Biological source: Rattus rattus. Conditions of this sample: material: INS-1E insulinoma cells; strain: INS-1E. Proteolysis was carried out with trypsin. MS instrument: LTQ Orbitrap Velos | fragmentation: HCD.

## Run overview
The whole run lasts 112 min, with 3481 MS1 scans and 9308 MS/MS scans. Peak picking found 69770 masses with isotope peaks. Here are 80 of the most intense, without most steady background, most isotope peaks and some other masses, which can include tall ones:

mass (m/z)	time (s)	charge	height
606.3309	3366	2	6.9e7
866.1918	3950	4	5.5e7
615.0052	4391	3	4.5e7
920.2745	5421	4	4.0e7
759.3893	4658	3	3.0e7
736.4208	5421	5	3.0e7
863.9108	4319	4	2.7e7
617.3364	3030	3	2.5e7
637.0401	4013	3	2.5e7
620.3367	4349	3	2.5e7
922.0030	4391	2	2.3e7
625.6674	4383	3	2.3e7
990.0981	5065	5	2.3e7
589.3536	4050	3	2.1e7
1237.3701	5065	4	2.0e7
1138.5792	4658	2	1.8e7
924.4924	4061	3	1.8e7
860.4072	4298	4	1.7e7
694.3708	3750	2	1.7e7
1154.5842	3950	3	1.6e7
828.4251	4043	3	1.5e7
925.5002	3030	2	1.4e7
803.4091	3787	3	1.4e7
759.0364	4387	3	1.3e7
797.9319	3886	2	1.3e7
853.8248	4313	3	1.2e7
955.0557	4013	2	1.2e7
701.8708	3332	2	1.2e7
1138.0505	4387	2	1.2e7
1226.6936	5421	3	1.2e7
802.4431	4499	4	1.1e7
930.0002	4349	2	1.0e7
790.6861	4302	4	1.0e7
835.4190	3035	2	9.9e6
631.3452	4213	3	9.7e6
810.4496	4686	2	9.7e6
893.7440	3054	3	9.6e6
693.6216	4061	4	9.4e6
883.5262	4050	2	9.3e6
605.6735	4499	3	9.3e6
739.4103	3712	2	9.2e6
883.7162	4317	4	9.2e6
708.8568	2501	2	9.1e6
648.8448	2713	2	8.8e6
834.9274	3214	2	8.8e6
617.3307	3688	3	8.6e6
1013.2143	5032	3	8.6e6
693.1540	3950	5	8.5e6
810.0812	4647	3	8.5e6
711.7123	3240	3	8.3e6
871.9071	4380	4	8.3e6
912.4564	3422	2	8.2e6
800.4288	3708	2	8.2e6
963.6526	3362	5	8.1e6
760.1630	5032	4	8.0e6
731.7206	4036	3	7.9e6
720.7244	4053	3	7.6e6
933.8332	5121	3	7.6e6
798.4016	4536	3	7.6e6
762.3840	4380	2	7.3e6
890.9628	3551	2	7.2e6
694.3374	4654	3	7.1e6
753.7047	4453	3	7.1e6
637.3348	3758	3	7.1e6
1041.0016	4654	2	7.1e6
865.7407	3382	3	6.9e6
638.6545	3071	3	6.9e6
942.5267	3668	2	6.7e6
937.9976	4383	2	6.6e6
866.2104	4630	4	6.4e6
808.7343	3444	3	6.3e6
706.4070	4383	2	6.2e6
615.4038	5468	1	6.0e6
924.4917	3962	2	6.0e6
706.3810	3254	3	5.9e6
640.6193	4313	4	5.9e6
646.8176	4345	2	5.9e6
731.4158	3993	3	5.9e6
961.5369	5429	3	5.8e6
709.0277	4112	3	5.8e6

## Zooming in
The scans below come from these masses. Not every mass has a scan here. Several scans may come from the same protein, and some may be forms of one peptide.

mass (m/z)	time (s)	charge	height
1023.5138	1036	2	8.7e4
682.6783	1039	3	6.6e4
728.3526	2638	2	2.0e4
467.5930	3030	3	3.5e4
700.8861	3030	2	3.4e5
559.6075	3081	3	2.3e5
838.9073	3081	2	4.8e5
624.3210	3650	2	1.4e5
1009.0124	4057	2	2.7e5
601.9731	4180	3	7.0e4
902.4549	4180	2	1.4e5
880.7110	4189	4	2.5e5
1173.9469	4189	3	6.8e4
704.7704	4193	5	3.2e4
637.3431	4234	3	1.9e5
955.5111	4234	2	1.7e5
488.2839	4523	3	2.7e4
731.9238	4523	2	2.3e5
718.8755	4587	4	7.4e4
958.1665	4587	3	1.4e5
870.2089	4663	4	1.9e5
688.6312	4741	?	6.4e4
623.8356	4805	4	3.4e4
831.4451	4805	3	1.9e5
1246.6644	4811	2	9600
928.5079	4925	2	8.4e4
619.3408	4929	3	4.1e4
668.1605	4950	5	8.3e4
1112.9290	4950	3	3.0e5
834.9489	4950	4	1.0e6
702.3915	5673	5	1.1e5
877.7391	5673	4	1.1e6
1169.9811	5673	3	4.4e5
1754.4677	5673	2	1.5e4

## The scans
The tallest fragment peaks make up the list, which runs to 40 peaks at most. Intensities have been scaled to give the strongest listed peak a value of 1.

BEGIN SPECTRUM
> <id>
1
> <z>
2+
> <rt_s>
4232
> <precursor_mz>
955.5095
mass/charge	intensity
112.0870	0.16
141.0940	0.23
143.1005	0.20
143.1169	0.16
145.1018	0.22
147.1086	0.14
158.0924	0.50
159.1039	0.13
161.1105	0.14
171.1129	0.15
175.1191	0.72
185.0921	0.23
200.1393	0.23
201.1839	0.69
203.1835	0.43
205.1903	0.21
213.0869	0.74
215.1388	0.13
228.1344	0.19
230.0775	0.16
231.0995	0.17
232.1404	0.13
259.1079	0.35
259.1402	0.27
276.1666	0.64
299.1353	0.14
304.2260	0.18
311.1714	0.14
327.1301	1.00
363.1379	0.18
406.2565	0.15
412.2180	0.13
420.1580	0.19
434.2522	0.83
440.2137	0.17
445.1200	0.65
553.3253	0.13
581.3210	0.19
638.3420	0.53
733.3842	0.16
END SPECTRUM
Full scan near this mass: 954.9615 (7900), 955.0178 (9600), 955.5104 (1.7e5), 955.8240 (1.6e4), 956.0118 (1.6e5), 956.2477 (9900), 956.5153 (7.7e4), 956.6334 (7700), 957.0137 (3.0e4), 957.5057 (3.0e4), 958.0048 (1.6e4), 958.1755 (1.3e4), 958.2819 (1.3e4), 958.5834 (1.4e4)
Proposed peptide: [+304.2054]-EFGILTPDNLTETR, probable, 90%
Protein: Ac2-233 (Igtp, Q7TPJ1, Rattus norvegicus)
Fragment annotation: internal PDN 327.1301, b(1) 434.2522, y(1) 175.1191, y(2) 276.1666, b(3) 638.3420, y(1)-17 158.0924, y(2)-17 259.1402, b(2) 581.3210, internal PDNL 440.2137, y(6) 733.3842, immonium R-17 112.0870, a(1) 406.2565, a(2) 553.3253

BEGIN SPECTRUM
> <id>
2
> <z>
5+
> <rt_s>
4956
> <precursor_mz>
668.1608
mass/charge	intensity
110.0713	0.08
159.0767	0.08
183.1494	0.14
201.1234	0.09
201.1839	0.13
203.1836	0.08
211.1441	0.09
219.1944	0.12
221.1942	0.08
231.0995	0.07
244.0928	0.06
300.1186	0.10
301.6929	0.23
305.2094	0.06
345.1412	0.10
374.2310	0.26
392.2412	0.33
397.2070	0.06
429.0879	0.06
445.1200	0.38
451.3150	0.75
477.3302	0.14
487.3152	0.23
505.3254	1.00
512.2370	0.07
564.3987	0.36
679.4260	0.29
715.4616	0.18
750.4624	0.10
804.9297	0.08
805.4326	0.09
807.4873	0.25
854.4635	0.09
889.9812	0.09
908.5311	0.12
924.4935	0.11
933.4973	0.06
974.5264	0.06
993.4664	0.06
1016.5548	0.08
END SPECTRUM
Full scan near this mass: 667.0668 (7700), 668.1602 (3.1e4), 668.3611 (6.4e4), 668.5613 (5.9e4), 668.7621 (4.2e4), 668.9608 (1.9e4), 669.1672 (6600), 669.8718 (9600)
Proposed peptide: [+304.2054]-SLPLADDVDLQHVASVTESFTGADLK[+304.2054], secure, 99%
Protein: Peroxisomal ATPase PEX1 (Pex1, D3ZZB2, Rattus norvegicus)
Fragment annotation: b(2) 505.3254, y(1) 451.3150, y(2) 564.3987, b(1) 392.2412, y(3) 679.4260, y(5) 807.4873, b(2)-18 487.3152, b(4) 715.4616, a(2) 477.3302, internal LP-28 183.1494, y(6) 908.5311, b(15)-18^2+ 924.4935, internal TGAD 345.1412, y(4) 750.4624, internal VT 201.1234, b(12)^2+ M+1 805.4326, b(13)^2+ 854.4635, b(14)^2+ 889.9812, internal LP 211.1441, internal AS 159.0767, immonium H 110.0713, b(12)^2+ 804.9297, b(7) 1016.5548, internal PLADD 512.2370, internal TE 231.0995, tag ion 305.2094, b(15)^2+ 933.4973, internal GAD 244.0928, b(16)-17^2+ 974.5264, internal PLAD 397.2070

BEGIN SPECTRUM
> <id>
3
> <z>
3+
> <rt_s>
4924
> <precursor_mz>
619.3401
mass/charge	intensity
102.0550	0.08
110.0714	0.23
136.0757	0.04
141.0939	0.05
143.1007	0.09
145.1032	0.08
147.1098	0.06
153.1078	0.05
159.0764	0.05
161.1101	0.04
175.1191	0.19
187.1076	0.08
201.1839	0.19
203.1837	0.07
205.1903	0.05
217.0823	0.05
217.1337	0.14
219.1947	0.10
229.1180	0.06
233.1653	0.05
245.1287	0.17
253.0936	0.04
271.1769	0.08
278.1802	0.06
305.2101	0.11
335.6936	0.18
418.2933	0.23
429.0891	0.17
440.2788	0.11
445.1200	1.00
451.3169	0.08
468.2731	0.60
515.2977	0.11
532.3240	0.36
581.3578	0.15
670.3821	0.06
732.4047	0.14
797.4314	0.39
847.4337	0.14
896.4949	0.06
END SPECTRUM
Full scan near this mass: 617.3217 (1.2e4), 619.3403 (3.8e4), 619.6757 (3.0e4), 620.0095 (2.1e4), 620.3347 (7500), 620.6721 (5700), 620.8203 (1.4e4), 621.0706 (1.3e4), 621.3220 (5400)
Proposed peptide: [+304.2054]-YITDVIDAEPFIR, secure, 99%
Protein: Kelch-like protein 12 (Klhl12, Q8R2H4, Rattus norvegicus)
Fragment annotation: b(1) 468.2731, b(4) 797.4314, y(4) 532.3240, y(1) 175.1191, b(2) 581.3578, y(7) 847.4337, y(6) 732.4047, y(4)-17 515.2977, a(1) 440.2788, tag ion 305.2101, y(2)-17 271.1769, immonium E 102.0550, b(5) 896.4949, immonium Y 136.0757

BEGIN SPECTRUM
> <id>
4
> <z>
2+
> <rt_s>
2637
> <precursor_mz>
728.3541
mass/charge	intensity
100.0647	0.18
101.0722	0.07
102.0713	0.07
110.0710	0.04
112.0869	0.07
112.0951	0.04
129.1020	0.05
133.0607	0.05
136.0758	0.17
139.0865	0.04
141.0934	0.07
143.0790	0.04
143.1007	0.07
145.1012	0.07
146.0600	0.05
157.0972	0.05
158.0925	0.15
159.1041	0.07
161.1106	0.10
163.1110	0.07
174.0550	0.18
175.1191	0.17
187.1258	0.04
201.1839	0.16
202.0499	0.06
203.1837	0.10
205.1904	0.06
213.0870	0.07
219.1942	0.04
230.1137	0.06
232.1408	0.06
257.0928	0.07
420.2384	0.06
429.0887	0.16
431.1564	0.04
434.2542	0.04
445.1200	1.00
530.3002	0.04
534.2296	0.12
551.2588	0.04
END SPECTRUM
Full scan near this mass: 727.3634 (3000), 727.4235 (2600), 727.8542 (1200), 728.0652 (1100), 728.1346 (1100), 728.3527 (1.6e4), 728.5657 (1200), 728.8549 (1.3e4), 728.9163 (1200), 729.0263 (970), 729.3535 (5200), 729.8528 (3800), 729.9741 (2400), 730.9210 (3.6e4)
Proposed peptide: unassigned

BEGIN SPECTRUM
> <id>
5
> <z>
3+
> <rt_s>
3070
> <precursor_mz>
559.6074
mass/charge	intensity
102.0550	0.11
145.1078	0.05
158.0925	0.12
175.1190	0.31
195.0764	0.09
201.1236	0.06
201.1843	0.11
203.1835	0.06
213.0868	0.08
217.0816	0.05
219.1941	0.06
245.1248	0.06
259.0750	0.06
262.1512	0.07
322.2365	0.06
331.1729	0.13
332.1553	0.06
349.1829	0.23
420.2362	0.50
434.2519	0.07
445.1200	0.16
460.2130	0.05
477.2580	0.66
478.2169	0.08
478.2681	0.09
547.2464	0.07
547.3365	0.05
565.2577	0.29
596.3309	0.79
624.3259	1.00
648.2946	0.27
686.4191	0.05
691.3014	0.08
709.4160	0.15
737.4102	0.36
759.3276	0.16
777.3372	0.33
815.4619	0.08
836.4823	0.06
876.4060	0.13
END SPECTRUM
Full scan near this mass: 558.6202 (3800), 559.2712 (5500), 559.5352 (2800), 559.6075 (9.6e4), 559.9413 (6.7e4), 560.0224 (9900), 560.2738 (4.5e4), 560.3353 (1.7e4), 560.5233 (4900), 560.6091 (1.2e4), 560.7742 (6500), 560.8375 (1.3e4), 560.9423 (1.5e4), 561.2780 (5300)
Proposed peptide: [+304.2054]-DGFLVEM[+15.9949]SESSR, secure, 99%
Protein: Active breakpoint cluster region-related protein (Abr, A0A0G2JTR4, Rattus norvegicus)
Fragment annotation: b(3) 624.3259, a(3) 596.3309, b(2) 477.2580, b(1) 420.2362, b(4) 737.4102, y(7)-64 777.3372, y(1) 175.1190, y(5) 565.2577, y(6)-64 648.2946, y(3) 349.1829, a(4) 709.4160, y(8)-64 876.4060, y(3)-18 331.1729, y(1)-17 158.0925, immonium E 102.0550, b(2) M+1 478.2681, y(4) 478.2169, y(5)-18 547.2464, y(2) 262.1512, y(2)-17 245.1248, y(3)-17 332.1553, b(5) 836.4823, y(4)-18 460.2130, internal SE 217.0816

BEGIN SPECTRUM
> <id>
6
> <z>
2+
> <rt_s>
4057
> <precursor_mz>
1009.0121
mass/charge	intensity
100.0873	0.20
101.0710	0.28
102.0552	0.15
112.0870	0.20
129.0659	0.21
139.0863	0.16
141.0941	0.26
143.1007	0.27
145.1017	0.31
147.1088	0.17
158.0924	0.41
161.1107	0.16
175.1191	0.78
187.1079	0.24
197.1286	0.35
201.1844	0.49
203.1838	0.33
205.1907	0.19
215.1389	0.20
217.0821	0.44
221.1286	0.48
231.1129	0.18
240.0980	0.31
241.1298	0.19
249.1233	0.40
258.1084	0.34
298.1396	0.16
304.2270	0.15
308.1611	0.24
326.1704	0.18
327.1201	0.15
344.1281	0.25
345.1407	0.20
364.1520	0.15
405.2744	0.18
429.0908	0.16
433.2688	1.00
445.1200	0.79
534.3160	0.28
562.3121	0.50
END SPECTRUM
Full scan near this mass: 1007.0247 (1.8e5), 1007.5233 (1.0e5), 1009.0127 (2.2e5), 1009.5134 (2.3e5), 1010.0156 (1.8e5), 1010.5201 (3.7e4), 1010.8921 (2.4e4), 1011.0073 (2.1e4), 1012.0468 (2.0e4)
Proposed peptide: [+304.2054]-QEITFTDVSEQLM[+15.9949]R, uncertain, 60%
Protein: Zinc finger protein 148 (Znf148, Q62806, Rattus norvegicus), if the peptide is right
Fragment annotation: b(1) 433.2688, y(1) 175.1191, b(2) 562.3121, y(1)-17 158.0924, a(2) 534.3160, immonium Q 101.0710, internal SEQ 345.1407, immonium R-17 112.0870, a(1) 405.2744, internal FTD 364.1520, immonium E 102.0552

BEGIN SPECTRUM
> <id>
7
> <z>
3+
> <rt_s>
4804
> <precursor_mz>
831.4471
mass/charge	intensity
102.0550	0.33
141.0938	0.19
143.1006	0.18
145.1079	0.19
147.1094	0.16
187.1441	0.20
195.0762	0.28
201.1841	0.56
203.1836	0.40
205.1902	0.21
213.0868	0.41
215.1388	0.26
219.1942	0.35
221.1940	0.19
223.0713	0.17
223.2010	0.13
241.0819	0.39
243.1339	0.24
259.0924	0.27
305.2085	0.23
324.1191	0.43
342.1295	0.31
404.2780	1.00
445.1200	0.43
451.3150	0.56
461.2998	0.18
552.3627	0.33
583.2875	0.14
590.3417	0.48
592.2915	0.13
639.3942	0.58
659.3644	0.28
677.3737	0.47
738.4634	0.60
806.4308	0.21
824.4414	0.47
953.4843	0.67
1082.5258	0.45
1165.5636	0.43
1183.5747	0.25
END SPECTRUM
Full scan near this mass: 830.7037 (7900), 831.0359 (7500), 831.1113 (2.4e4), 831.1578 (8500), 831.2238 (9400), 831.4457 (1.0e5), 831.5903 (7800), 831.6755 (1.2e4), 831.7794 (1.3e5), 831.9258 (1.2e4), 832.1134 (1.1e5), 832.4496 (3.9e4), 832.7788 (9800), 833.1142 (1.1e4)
Proposed peptide: [+304.2054]-VGESFEETLEETVVSTK[+304.2054], secure, 99%
Protein: Alpha-internexin (Ina, P23565, Rattus norvegicus)
Fragment annotation: b(1) 404.2780, b(6) 953.4843, y(4) 738.4634, y(3) 639.3942, y(1) 451.3150, b(3) 590.3417, b(4) 677.3737, b(5) 824.4414, b(7) 1082.5258, b(8)-18 1165.5636, internal EE-18 241.0819, y(2) 552.3627, immonium E 102.0550, b(4)-18 659.3644, internal EE 259.0924, internal TL 215.1388, b(8) 1183.5747, internal LE 243.1339, tag ion 305.2085, b(5)-18 806.4308, internal TL-28 187.1441, b(2) 461.2998

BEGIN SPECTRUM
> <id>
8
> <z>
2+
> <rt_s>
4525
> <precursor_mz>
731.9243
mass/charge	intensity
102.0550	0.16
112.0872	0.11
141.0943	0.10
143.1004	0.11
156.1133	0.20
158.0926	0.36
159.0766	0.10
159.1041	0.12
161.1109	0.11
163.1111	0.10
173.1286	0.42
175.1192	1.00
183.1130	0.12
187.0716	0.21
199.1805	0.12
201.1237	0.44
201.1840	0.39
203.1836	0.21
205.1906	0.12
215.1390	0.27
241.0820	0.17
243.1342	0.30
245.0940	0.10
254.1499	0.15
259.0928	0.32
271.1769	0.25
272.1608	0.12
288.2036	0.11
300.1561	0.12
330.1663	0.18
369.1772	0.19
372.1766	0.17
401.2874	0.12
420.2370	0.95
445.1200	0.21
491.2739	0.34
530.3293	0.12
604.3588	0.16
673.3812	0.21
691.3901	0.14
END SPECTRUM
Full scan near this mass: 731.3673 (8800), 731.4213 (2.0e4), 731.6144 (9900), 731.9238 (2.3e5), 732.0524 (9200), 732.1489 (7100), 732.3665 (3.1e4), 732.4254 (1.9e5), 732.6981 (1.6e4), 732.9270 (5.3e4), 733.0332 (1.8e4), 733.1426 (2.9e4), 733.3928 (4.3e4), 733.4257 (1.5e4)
Proposed peptide: [+304.2054]-DALSLEEILR, secure, 99%
Protein: Spire-type actin nucleation factor 1 (Spire1, A0A0G2JZR0, Rattus norvegicus)
Fragment annotation: y(1) 175.1192, b(1) 420.2370, internal LS 201.1237, internal LS-28 173.1286, y(1)-17 158.0926, b(2) 491.2739, internal EE 259.0928, internal LE 243.1342, internal LE-28 215.1390, y(2)-17 271.1769, b(4)-18 673.3812, internal SLE 330.1663, internal EE-18 241.0820, internal LEE 372.1766, immonium E 102.0550, b(3) 604.3588, internal ALS-18 254.1499, b(4) 691.3901, internal ALS 272.1608, y(3) 401.2874, y(4) 530.3293, internal LS-18 183.1130, y(2) 288.2036, immonium R-17 112.0872

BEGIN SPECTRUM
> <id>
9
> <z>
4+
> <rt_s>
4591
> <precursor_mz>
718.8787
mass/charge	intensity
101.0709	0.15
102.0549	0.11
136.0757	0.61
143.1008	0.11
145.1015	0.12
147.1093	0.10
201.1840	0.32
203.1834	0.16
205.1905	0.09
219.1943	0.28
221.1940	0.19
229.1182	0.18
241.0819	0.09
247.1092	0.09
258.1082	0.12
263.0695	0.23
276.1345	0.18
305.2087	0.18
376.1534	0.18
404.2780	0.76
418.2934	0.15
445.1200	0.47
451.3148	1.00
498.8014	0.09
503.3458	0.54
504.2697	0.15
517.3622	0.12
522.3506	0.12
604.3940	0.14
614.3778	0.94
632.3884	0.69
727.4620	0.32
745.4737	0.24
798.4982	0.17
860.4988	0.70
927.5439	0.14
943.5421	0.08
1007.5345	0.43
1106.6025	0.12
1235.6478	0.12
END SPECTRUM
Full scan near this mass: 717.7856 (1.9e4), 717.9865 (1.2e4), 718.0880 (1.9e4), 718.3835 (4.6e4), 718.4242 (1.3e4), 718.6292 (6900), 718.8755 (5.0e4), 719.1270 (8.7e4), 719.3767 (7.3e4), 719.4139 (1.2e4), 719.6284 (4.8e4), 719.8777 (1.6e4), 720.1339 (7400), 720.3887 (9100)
Proposed peptide: [+304.2054]-VVELDM[+15.9949]VEYGSQFQEALYK[+304.2054], secure, 99%
Protein: Glutaredoxin-2, mitochondrial (Glrx2, Q6AXW1, Rattus norvegicus)
Fragment annotation: y(1) 451.3148, y(2) 614.3778, b(1) 404.2780, b(5) 860.4988, b(3) 632.3884, immonium Y 136.0757, b(2) 503.3458, b(6) 1007.5345, y(3) 727.4620, b(4) 745.4737, internal DM[+15.9949] 263.0695, internal QF 276.1345, internal VE 229.1182, internal LDM[+15.9949] 376.1534, tag ion 305.2087, y(4) 798.4982, immonium Q 101.0709, a(3) 604.3940, y(5) 927.5439, b(8) 1235.6478, internal QE 258.1082, b(7) 1106.6025, immonium E 102.0549, internal M[+15.9949]V 247.1092, b(6)-64 943.5421

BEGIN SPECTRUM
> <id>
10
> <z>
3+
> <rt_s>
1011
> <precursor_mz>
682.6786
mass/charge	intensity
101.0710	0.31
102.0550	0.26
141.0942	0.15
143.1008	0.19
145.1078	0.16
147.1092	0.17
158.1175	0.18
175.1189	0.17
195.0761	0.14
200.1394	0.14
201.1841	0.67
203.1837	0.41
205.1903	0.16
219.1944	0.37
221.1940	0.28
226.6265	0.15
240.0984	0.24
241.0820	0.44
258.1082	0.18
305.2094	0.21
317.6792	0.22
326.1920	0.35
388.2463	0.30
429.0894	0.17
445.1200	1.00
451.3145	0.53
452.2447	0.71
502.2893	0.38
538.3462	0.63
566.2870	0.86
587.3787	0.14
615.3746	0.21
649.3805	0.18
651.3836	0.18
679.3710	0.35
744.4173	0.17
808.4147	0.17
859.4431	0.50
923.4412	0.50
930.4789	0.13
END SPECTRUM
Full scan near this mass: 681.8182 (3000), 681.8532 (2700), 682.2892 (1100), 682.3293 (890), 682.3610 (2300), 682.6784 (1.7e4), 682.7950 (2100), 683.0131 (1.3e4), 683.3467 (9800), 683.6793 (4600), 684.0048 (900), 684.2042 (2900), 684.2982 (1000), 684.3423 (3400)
Proposed peptide: [+304.2054]-M[+15.9949]NIEDAQEEQSK[+304.2054], secure, 99%
Protein: Similar to 2610033H07Rik protein (Predicted), isoform CRA_b (Nop14, A6IK19, Rattus norvegicus)
Fragment annotation: b(2) 566.2870, b(1) 452.2447, y(2) 538.3462, y(1) 451.3145, b(5) 923.4412, b(5)-64 859.4431, b(2)-64 502.2893, b(3) 679.3710, immonium Q 101.0710, immonium E 102.0550, b(3)-64 615.3746, tag ion 305.2094, y(3)-17 649.3805, b(4)-64 744.4173, b(4) 808.4147, b(6)-64 930.4789

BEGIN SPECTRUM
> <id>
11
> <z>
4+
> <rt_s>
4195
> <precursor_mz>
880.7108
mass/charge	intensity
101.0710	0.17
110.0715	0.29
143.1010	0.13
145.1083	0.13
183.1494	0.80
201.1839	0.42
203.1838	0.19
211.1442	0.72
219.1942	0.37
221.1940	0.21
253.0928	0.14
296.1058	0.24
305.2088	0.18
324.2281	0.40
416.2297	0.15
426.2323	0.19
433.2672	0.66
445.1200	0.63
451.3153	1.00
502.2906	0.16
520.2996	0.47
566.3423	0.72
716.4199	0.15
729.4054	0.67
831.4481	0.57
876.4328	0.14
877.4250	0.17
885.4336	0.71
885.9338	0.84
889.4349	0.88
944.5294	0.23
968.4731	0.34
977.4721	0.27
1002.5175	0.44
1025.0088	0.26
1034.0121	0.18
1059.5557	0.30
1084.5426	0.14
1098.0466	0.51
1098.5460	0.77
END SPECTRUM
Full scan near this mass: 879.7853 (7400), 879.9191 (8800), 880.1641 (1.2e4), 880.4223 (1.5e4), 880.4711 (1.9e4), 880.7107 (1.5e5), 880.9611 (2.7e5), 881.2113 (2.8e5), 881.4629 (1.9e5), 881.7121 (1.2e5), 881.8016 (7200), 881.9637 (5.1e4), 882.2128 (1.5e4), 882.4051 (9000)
Proposed peptide: [+304.2054]-QSPVDIDTGTAQHDPSLQPLLIC[+57.0215]YDK[+304.2054], secure, 99%
Protein: Carbonic anhydrase 2 (Ca2, P27139, Rattus norvegicus)
Fragment annotation: y(1) 451.3153, y(4) 889.4349, b(14)^2+ M+1 885.9338, internal PL-28 183.1494, b(18)^2+ M+1 1098.5460, internal PL 211.1442, y(2) 566.3423, b(14)^2+ 885.4336, y(3) 729.4054, b(1) 433.2672, b(5) 831.4481, b(18)^2+ 1098.0466, b(2) 520.2996, y(5) 1002.5175, internal PLL 324.2281, b(7) 1059.5557, immonium H 110.0715, b(16)^2+ 977.4721, b(17)-18^2+ 1025.0088, b(6) 944.5294, internal PSLQ 426.2323, tag ion 305.2088, b(17)^2+ 1034.0121, immonium Q 101.0710, b(2)-18 502.2906, b(4) 716.4199, internal HD 253.0928

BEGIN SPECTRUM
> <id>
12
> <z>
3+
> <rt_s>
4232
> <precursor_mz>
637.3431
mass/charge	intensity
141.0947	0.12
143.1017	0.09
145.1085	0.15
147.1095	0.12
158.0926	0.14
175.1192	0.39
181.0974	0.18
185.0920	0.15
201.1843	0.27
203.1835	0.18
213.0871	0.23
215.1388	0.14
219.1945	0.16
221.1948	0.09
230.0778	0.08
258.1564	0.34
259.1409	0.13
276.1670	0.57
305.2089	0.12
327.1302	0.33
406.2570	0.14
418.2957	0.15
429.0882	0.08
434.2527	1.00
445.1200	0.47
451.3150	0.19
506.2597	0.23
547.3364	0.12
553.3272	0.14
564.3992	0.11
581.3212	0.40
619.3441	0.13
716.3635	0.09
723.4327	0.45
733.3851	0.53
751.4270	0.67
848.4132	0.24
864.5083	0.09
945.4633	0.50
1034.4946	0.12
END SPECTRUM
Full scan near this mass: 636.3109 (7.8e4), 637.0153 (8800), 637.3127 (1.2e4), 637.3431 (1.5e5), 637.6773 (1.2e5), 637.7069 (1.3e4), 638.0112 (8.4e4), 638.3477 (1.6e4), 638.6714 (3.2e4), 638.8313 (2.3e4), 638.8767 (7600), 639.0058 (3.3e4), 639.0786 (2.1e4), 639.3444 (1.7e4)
The same neutral mass as scan 1, at another charge and at about the same time. Shared peaks include that scan's b(1), b(2), y(1), y(2) and y(6).
Proposed peptide: [+304.2054]-EFGILTPDNLTETR, secure, 99%
Protein: Ac2-233 (Igtp, Q7TPJ1, Rattus norvegicus)
Fragment annotation: b(1) 434.2527, b(4) 751.4270, y(2) 276.1670, y(6) 733.3851, y(8) 945.4633, a(4) 723.4327, b(2) 581.3212, y(1) 175.1192, y(2)-18 258.1564, internal PDN 327.1302, y(7) 848.4132, internal PD 213.0871, y(4) 506.2597, internal PD-28 185.0920, a(1) 406.2570, y(1)-17 158.0926, a(2) 553.3272, internal LT 215.1388, y(5) 619.3441, y(2)-17 259.1409, tag ion 305.2089, y(6)-17 716.3635, b(5) 864.5083, internal DN 230.0778

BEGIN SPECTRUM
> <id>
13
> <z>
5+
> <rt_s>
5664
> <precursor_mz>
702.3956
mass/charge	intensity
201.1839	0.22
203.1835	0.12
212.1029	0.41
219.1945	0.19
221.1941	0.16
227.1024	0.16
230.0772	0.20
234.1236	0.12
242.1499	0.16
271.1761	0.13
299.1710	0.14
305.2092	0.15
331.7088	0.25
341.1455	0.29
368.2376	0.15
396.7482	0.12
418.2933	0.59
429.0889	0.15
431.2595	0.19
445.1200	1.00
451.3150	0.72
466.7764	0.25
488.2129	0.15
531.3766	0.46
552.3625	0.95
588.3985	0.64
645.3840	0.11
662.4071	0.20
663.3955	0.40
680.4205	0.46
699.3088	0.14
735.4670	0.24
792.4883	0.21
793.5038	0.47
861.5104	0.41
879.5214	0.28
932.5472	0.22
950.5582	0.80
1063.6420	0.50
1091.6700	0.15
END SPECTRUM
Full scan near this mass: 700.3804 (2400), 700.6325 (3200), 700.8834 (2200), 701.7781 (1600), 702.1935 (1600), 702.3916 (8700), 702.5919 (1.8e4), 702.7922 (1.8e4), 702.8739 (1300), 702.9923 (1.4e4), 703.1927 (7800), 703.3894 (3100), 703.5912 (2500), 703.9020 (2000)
Proposed peptide: [+304.2054]-LLGFGSALLDNVDPNPENFVGAGIIQTK[+304.2054], probable, 90%
Protein: AP-2 complex subunit alpha (Ap2a1, A0A8I6A4J2, Rattus norvegicus)
Fragment annotation: y(2) 552.3625, b(7) 950.5582, y(1) 451.3150, b(3) 588.3985, b(1) 418.2933, b(8) 1063.6420, y(4) 793.5038, b(2) 531.3766, y(3) 680.4205, internal PN 212.1029, b(6)-18 861.5104, y(3)-17 663.3955, internal NPE 341.1455, b(6) 879.5214, y(3)-18^2+ 331.7088, b(4) 735.4670, b(7)-18 932.5472, b(5) 792.4883, internal DN 230.0772, y(3)-18 662.4071, internal PE 227.1024, internal IQ 242.1499, tag ion 305.2092, y(8) 1091.6700, internal PENF 488.2129, internal PNPENF 699.3088, internal GAGI 299.1710

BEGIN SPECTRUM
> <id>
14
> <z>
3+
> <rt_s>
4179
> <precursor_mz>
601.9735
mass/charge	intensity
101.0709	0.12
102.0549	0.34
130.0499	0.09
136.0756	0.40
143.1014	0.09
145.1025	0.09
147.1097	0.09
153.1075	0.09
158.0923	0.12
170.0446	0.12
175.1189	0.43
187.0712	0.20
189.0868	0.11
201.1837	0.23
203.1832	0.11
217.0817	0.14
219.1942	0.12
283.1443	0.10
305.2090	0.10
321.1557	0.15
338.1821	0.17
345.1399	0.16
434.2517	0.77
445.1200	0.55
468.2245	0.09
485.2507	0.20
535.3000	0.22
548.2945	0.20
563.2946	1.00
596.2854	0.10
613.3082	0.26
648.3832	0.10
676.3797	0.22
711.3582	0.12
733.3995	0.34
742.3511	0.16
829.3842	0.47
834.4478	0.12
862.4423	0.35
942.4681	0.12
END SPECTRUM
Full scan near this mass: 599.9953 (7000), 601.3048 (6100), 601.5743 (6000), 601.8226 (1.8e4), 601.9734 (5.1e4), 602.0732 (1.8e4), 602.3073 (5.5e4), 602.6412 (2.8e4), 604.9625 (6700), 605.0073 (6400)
Proposed peptide: [+304.2054]-EELGELSEQFYR, secure, 99%
Protein: Lon protease homolog 2, peroxisomal (Lonp2, Q3MIB4, Rattus norvegicus)
Fragment annotation: b(2) 563.2946, b(1) 434.2517, y(6) 829.3842, y(1) 175.1189, immonium Y 136.0756, b(5) 862.4423, b(4) 733.3995, immonium E 102.0549, y(4) 613.3082, a(2) 535.3000, b(3) 676.3797, internal GE 187.0712, y(3) 485.2507, y(2) 338.1821, internal SEQ 345.1399, y(5) 742.3511, y(2)-17 321.1557, internal SE 217.0817, a(5) 834.4478, y(7) 942.4681, immonium Q 101.0709, y(1)-17 158.0923, internal SE-28 189.0868, tag ion 305.2090, a(3) 648.3832, y(3)-17 468.2245

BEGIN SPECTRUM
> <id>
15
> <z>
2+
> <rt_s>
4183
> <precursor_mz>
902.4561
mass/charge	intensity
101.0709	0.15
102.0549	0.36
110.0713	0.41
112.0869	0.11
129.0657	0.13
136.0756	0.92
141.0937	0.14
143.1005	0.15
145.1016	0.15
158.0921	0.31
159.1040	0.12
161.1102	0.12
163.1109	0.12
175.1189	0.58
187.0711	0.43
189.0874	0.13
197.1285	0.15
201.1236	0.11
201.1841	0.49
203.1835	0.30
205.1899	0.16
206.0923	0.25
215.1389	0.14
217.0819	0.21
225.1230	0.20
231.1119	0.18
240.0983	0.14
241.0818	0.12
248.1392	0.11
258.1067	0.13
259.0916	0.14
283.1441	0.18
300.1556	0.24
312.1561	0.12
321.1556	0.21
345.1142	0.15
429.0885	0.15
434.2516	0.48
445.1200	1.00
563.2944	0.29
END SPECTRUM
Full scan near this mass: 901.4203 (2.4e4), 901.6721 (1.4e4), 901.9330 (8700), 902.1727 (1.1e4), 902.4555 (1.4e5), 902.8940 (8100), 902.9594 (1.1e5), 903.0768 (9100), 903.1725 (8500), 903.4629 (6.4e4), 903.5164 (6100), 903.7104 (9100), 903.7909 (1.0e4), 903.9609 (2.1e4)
The same neutral mass as scan 14, at another charge and at about the same time. Recurring here: that scan's b(1), b(2) and y(1).
Proposed peptide: [+304.2054]-EELGELSEQFYR, probable, 90%
Protein: Lon protease homolog 2, peroxisomal (Lonp2, Q3MIB4, Rattus norvegicus)
Fragment annotation: immonium Y 136.0756, y(1) 175.1189, b(1) 434.2516, immonium E 102.0549, y(1)-17 158.0921, b(2) 563.2944, internal ELG 300.1556, y(2)-17 321.1556, immonium Q 101.0709, immonium R-17 112.0869

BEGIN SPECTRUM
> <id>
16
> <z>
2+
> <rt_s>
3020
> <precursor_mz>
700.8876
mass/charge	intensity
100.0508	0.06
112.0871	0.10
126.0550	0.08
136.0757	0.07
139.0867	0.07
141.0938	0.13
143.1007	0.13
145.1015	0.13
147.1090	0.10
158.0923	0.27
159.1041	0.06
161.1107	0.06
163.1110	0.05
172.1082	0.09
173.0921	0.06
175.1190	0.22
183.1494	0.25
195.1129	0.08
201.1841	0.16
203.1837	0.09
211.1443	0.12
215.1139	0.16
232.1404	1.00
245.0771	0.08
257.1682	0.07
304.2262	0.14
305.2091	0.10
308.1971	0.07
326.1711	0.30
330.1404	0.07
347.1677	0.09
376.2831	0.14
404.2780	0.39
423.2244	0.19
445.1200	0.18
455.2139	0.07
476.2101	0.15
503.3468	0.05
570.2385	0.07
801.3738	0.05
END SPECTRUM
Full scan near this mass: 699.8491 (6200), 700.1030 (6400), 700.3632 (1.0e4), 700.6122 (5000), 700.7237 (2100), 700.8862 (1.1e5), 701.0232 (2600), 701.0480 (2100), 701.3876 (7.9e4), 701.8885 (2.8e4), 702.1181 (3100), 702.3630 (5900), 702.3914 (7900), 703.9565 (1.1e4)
Proposed peptide: [+304.2054]-VVPPLDEDGR, secure, 99%
Protein: Cyclin-dependent kinase 2 (Cdk2, Q63699, Rattus norvegicus)
Fragment annotation: y(2) 232.1404, b(1) 404.2780, internal PLD 326.1711, y(1)-17 158.0923, internal PL-28 183.1494, y(1) 175.1190, internal PPLD 423.2244, y(2)-17 215.1139, y(4) 476.2101, a(1) 376.2831, internal PL 211.1443, tag ion 305.2091, immonium R-17 112.0871, y(3) 347.1677, internal PP 195.1129, internal DE 245.0771, internal PLDED 570.2385, internal PLDE 455.2139, y(3)-17 330.1404, internal PPL 308.1971, y(7) 801.3738, b(2) 503.3468

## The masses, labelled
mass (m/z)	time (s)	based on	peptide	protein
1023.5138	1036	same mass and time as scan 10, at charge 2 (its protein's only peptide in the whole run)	[+304.2054]-M[+15.9949]NIEDAQEEQSK[+304.2054]	Nop14 (rests on one peptide)
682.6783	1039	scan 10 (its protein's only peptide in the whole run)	[+304.2054]-M[+15.9949]NIEDAQEEQSK[+304.2054]	Nop14 (rests on one peptide)
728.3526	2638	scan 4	not assigned	-
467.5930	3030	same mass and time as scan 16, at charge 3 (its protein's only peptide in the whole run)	[+304.2054]-VVPPLDEDGR	Cdk2 (rests on one peptide)
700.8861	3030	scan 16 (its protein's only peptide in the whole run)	[+304.2054]-VVPPLDEDGR	Cdk2 (rests on one peptide)
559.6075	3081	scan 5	[+304.2054]-DGFLVEM[+15.9949]SESSR	Abr
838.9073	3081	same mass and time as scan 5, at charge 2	[+304.2054]-DGFLVEM[+15.9949]SESSR	Abr
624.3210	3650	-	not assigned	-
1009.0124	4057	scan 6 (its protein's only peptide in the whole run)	[+304.2054]-QEITFTDVSEQLM[+15.9949]R (uncertain)	Znf148, if the peptide is right (rests on one peptide)
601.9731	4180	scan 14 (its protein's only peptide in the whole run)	[+304.2054]-EELGELSEQFYR	Lonp2 (rests on one peptide)
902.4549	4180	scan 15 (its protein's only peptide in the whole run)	[+304.2054]-EELGELSEQFYR	Lonp2 (rests on one peptide)
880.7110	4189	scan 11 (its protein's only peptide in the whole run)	[+304.2054]-QSPVDIDTGTAQHDPSLQPLLIC[+57.0215]YDK[+304.2054]	Ca2 (rests on one peptide)
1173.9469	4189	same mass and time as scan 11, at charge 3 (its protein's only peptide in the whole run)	[+304.2054]-QSPVDIDTGTAQHDPSLQPLLIC[+57.0215]YDK[+304.2054]	Ca2 (rests on one peptide)
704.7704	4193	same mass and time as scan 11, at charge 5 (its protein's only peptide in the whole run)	[+304.2054]-QSPVDIDTGTAQHDPSLQPLLIC[+57.0215]YDK[+304.2054]	Ca2 (rests on one peptide)
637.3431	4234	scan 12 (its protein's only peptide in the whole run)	[+304.2054]-EFGILTPDNLTETR	Igtp (rests on one peptide)
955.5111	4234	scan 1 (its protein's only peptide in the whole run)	[+304.2054]-EFGILTPDNLTETR	Igtp (rests on one peptide)
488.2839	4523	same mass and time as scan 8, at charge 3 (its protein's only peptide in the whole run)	[+304.2054]-DALSLEEILR	Spire1 (rests on one peptide)
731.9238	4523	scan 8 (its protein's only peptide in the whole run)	[+304.2054]-DALSLEEILR	Spire1 (rests on one peptide)
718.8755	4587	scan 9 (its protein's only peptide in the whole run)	[+304.2054]-VVELDM[+15.9949]VEYGSQFQEALYK[+304.2054]	Glrx2 (rests on one peptide)
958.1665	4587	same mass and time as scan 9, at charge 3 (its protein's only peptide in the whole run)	[+304.2054]-VVELDM[+15.9949]VEYGSQFQEALYK[+304.2054]	Glrx2 (rests on one peptide)
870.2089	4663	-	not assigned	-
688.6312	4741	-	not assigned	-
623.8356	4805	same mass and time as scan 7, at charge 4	[+304.2054]-VGESFEETLEETVVSTK[+304.2054]	Ina
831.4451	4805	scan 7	[+304.2054]-VGESFEETLEETVVSTK[+304.2054]	Ina
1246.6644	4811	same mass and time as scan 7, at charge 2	[+304.2054]-VGESFEETLEETVVSTK[+304.2054]	Ina
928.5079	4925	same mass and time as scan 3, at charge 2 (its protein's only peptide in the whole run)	[+304.2054]-YITDVIDAEPFIR	Klhl12 (rests on one peptide)
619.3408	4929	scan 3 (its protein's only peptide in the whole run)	[+304.2054]-YITDVIDAEPFIR	Klhl12 (rests on one peptide)
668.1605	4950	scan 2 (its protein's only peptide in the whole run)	[+304.2054]-SLPLADDVDLQHVASVTESFTGADLK[+304.2054]	Pex1 (rests on one peptide)
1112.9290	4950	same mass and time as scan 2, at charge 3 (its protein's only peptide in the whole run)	[+304.2054]-SLPLADDVDLQHVASVTESFTGADLK[+304.2054]	Pex1 (rests on one peptide)
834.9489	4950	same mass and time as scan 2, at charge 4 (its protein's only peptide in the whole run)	[+304.2054]-SLPLADDVDLQHVASVTESFTGADLK[+304.2054]	Pex1 (rests on one peptide)
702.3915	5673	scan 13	[+304.2054]-LLGFGSALLDNVDPNPENFVGAGIIQTK[+304.2054]	Ap2a1
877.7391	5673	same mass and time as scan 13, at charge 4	[+304.2054]-LLGFGSALLDNVDPNPENFVGAGIIQTK[+304.2054]	Ap2a1
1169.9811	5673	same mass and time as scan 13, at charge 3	[+304.2054]-LLGFGSALLDNVDPNPENFVGAGIIQTK[+304.2054]	Ap2a1
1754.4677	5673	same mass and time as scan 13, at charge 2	[+304.2054]-LLGFGSALLDNVDPNPENFVGAGIIQTK[+304.2054]	Ap2a1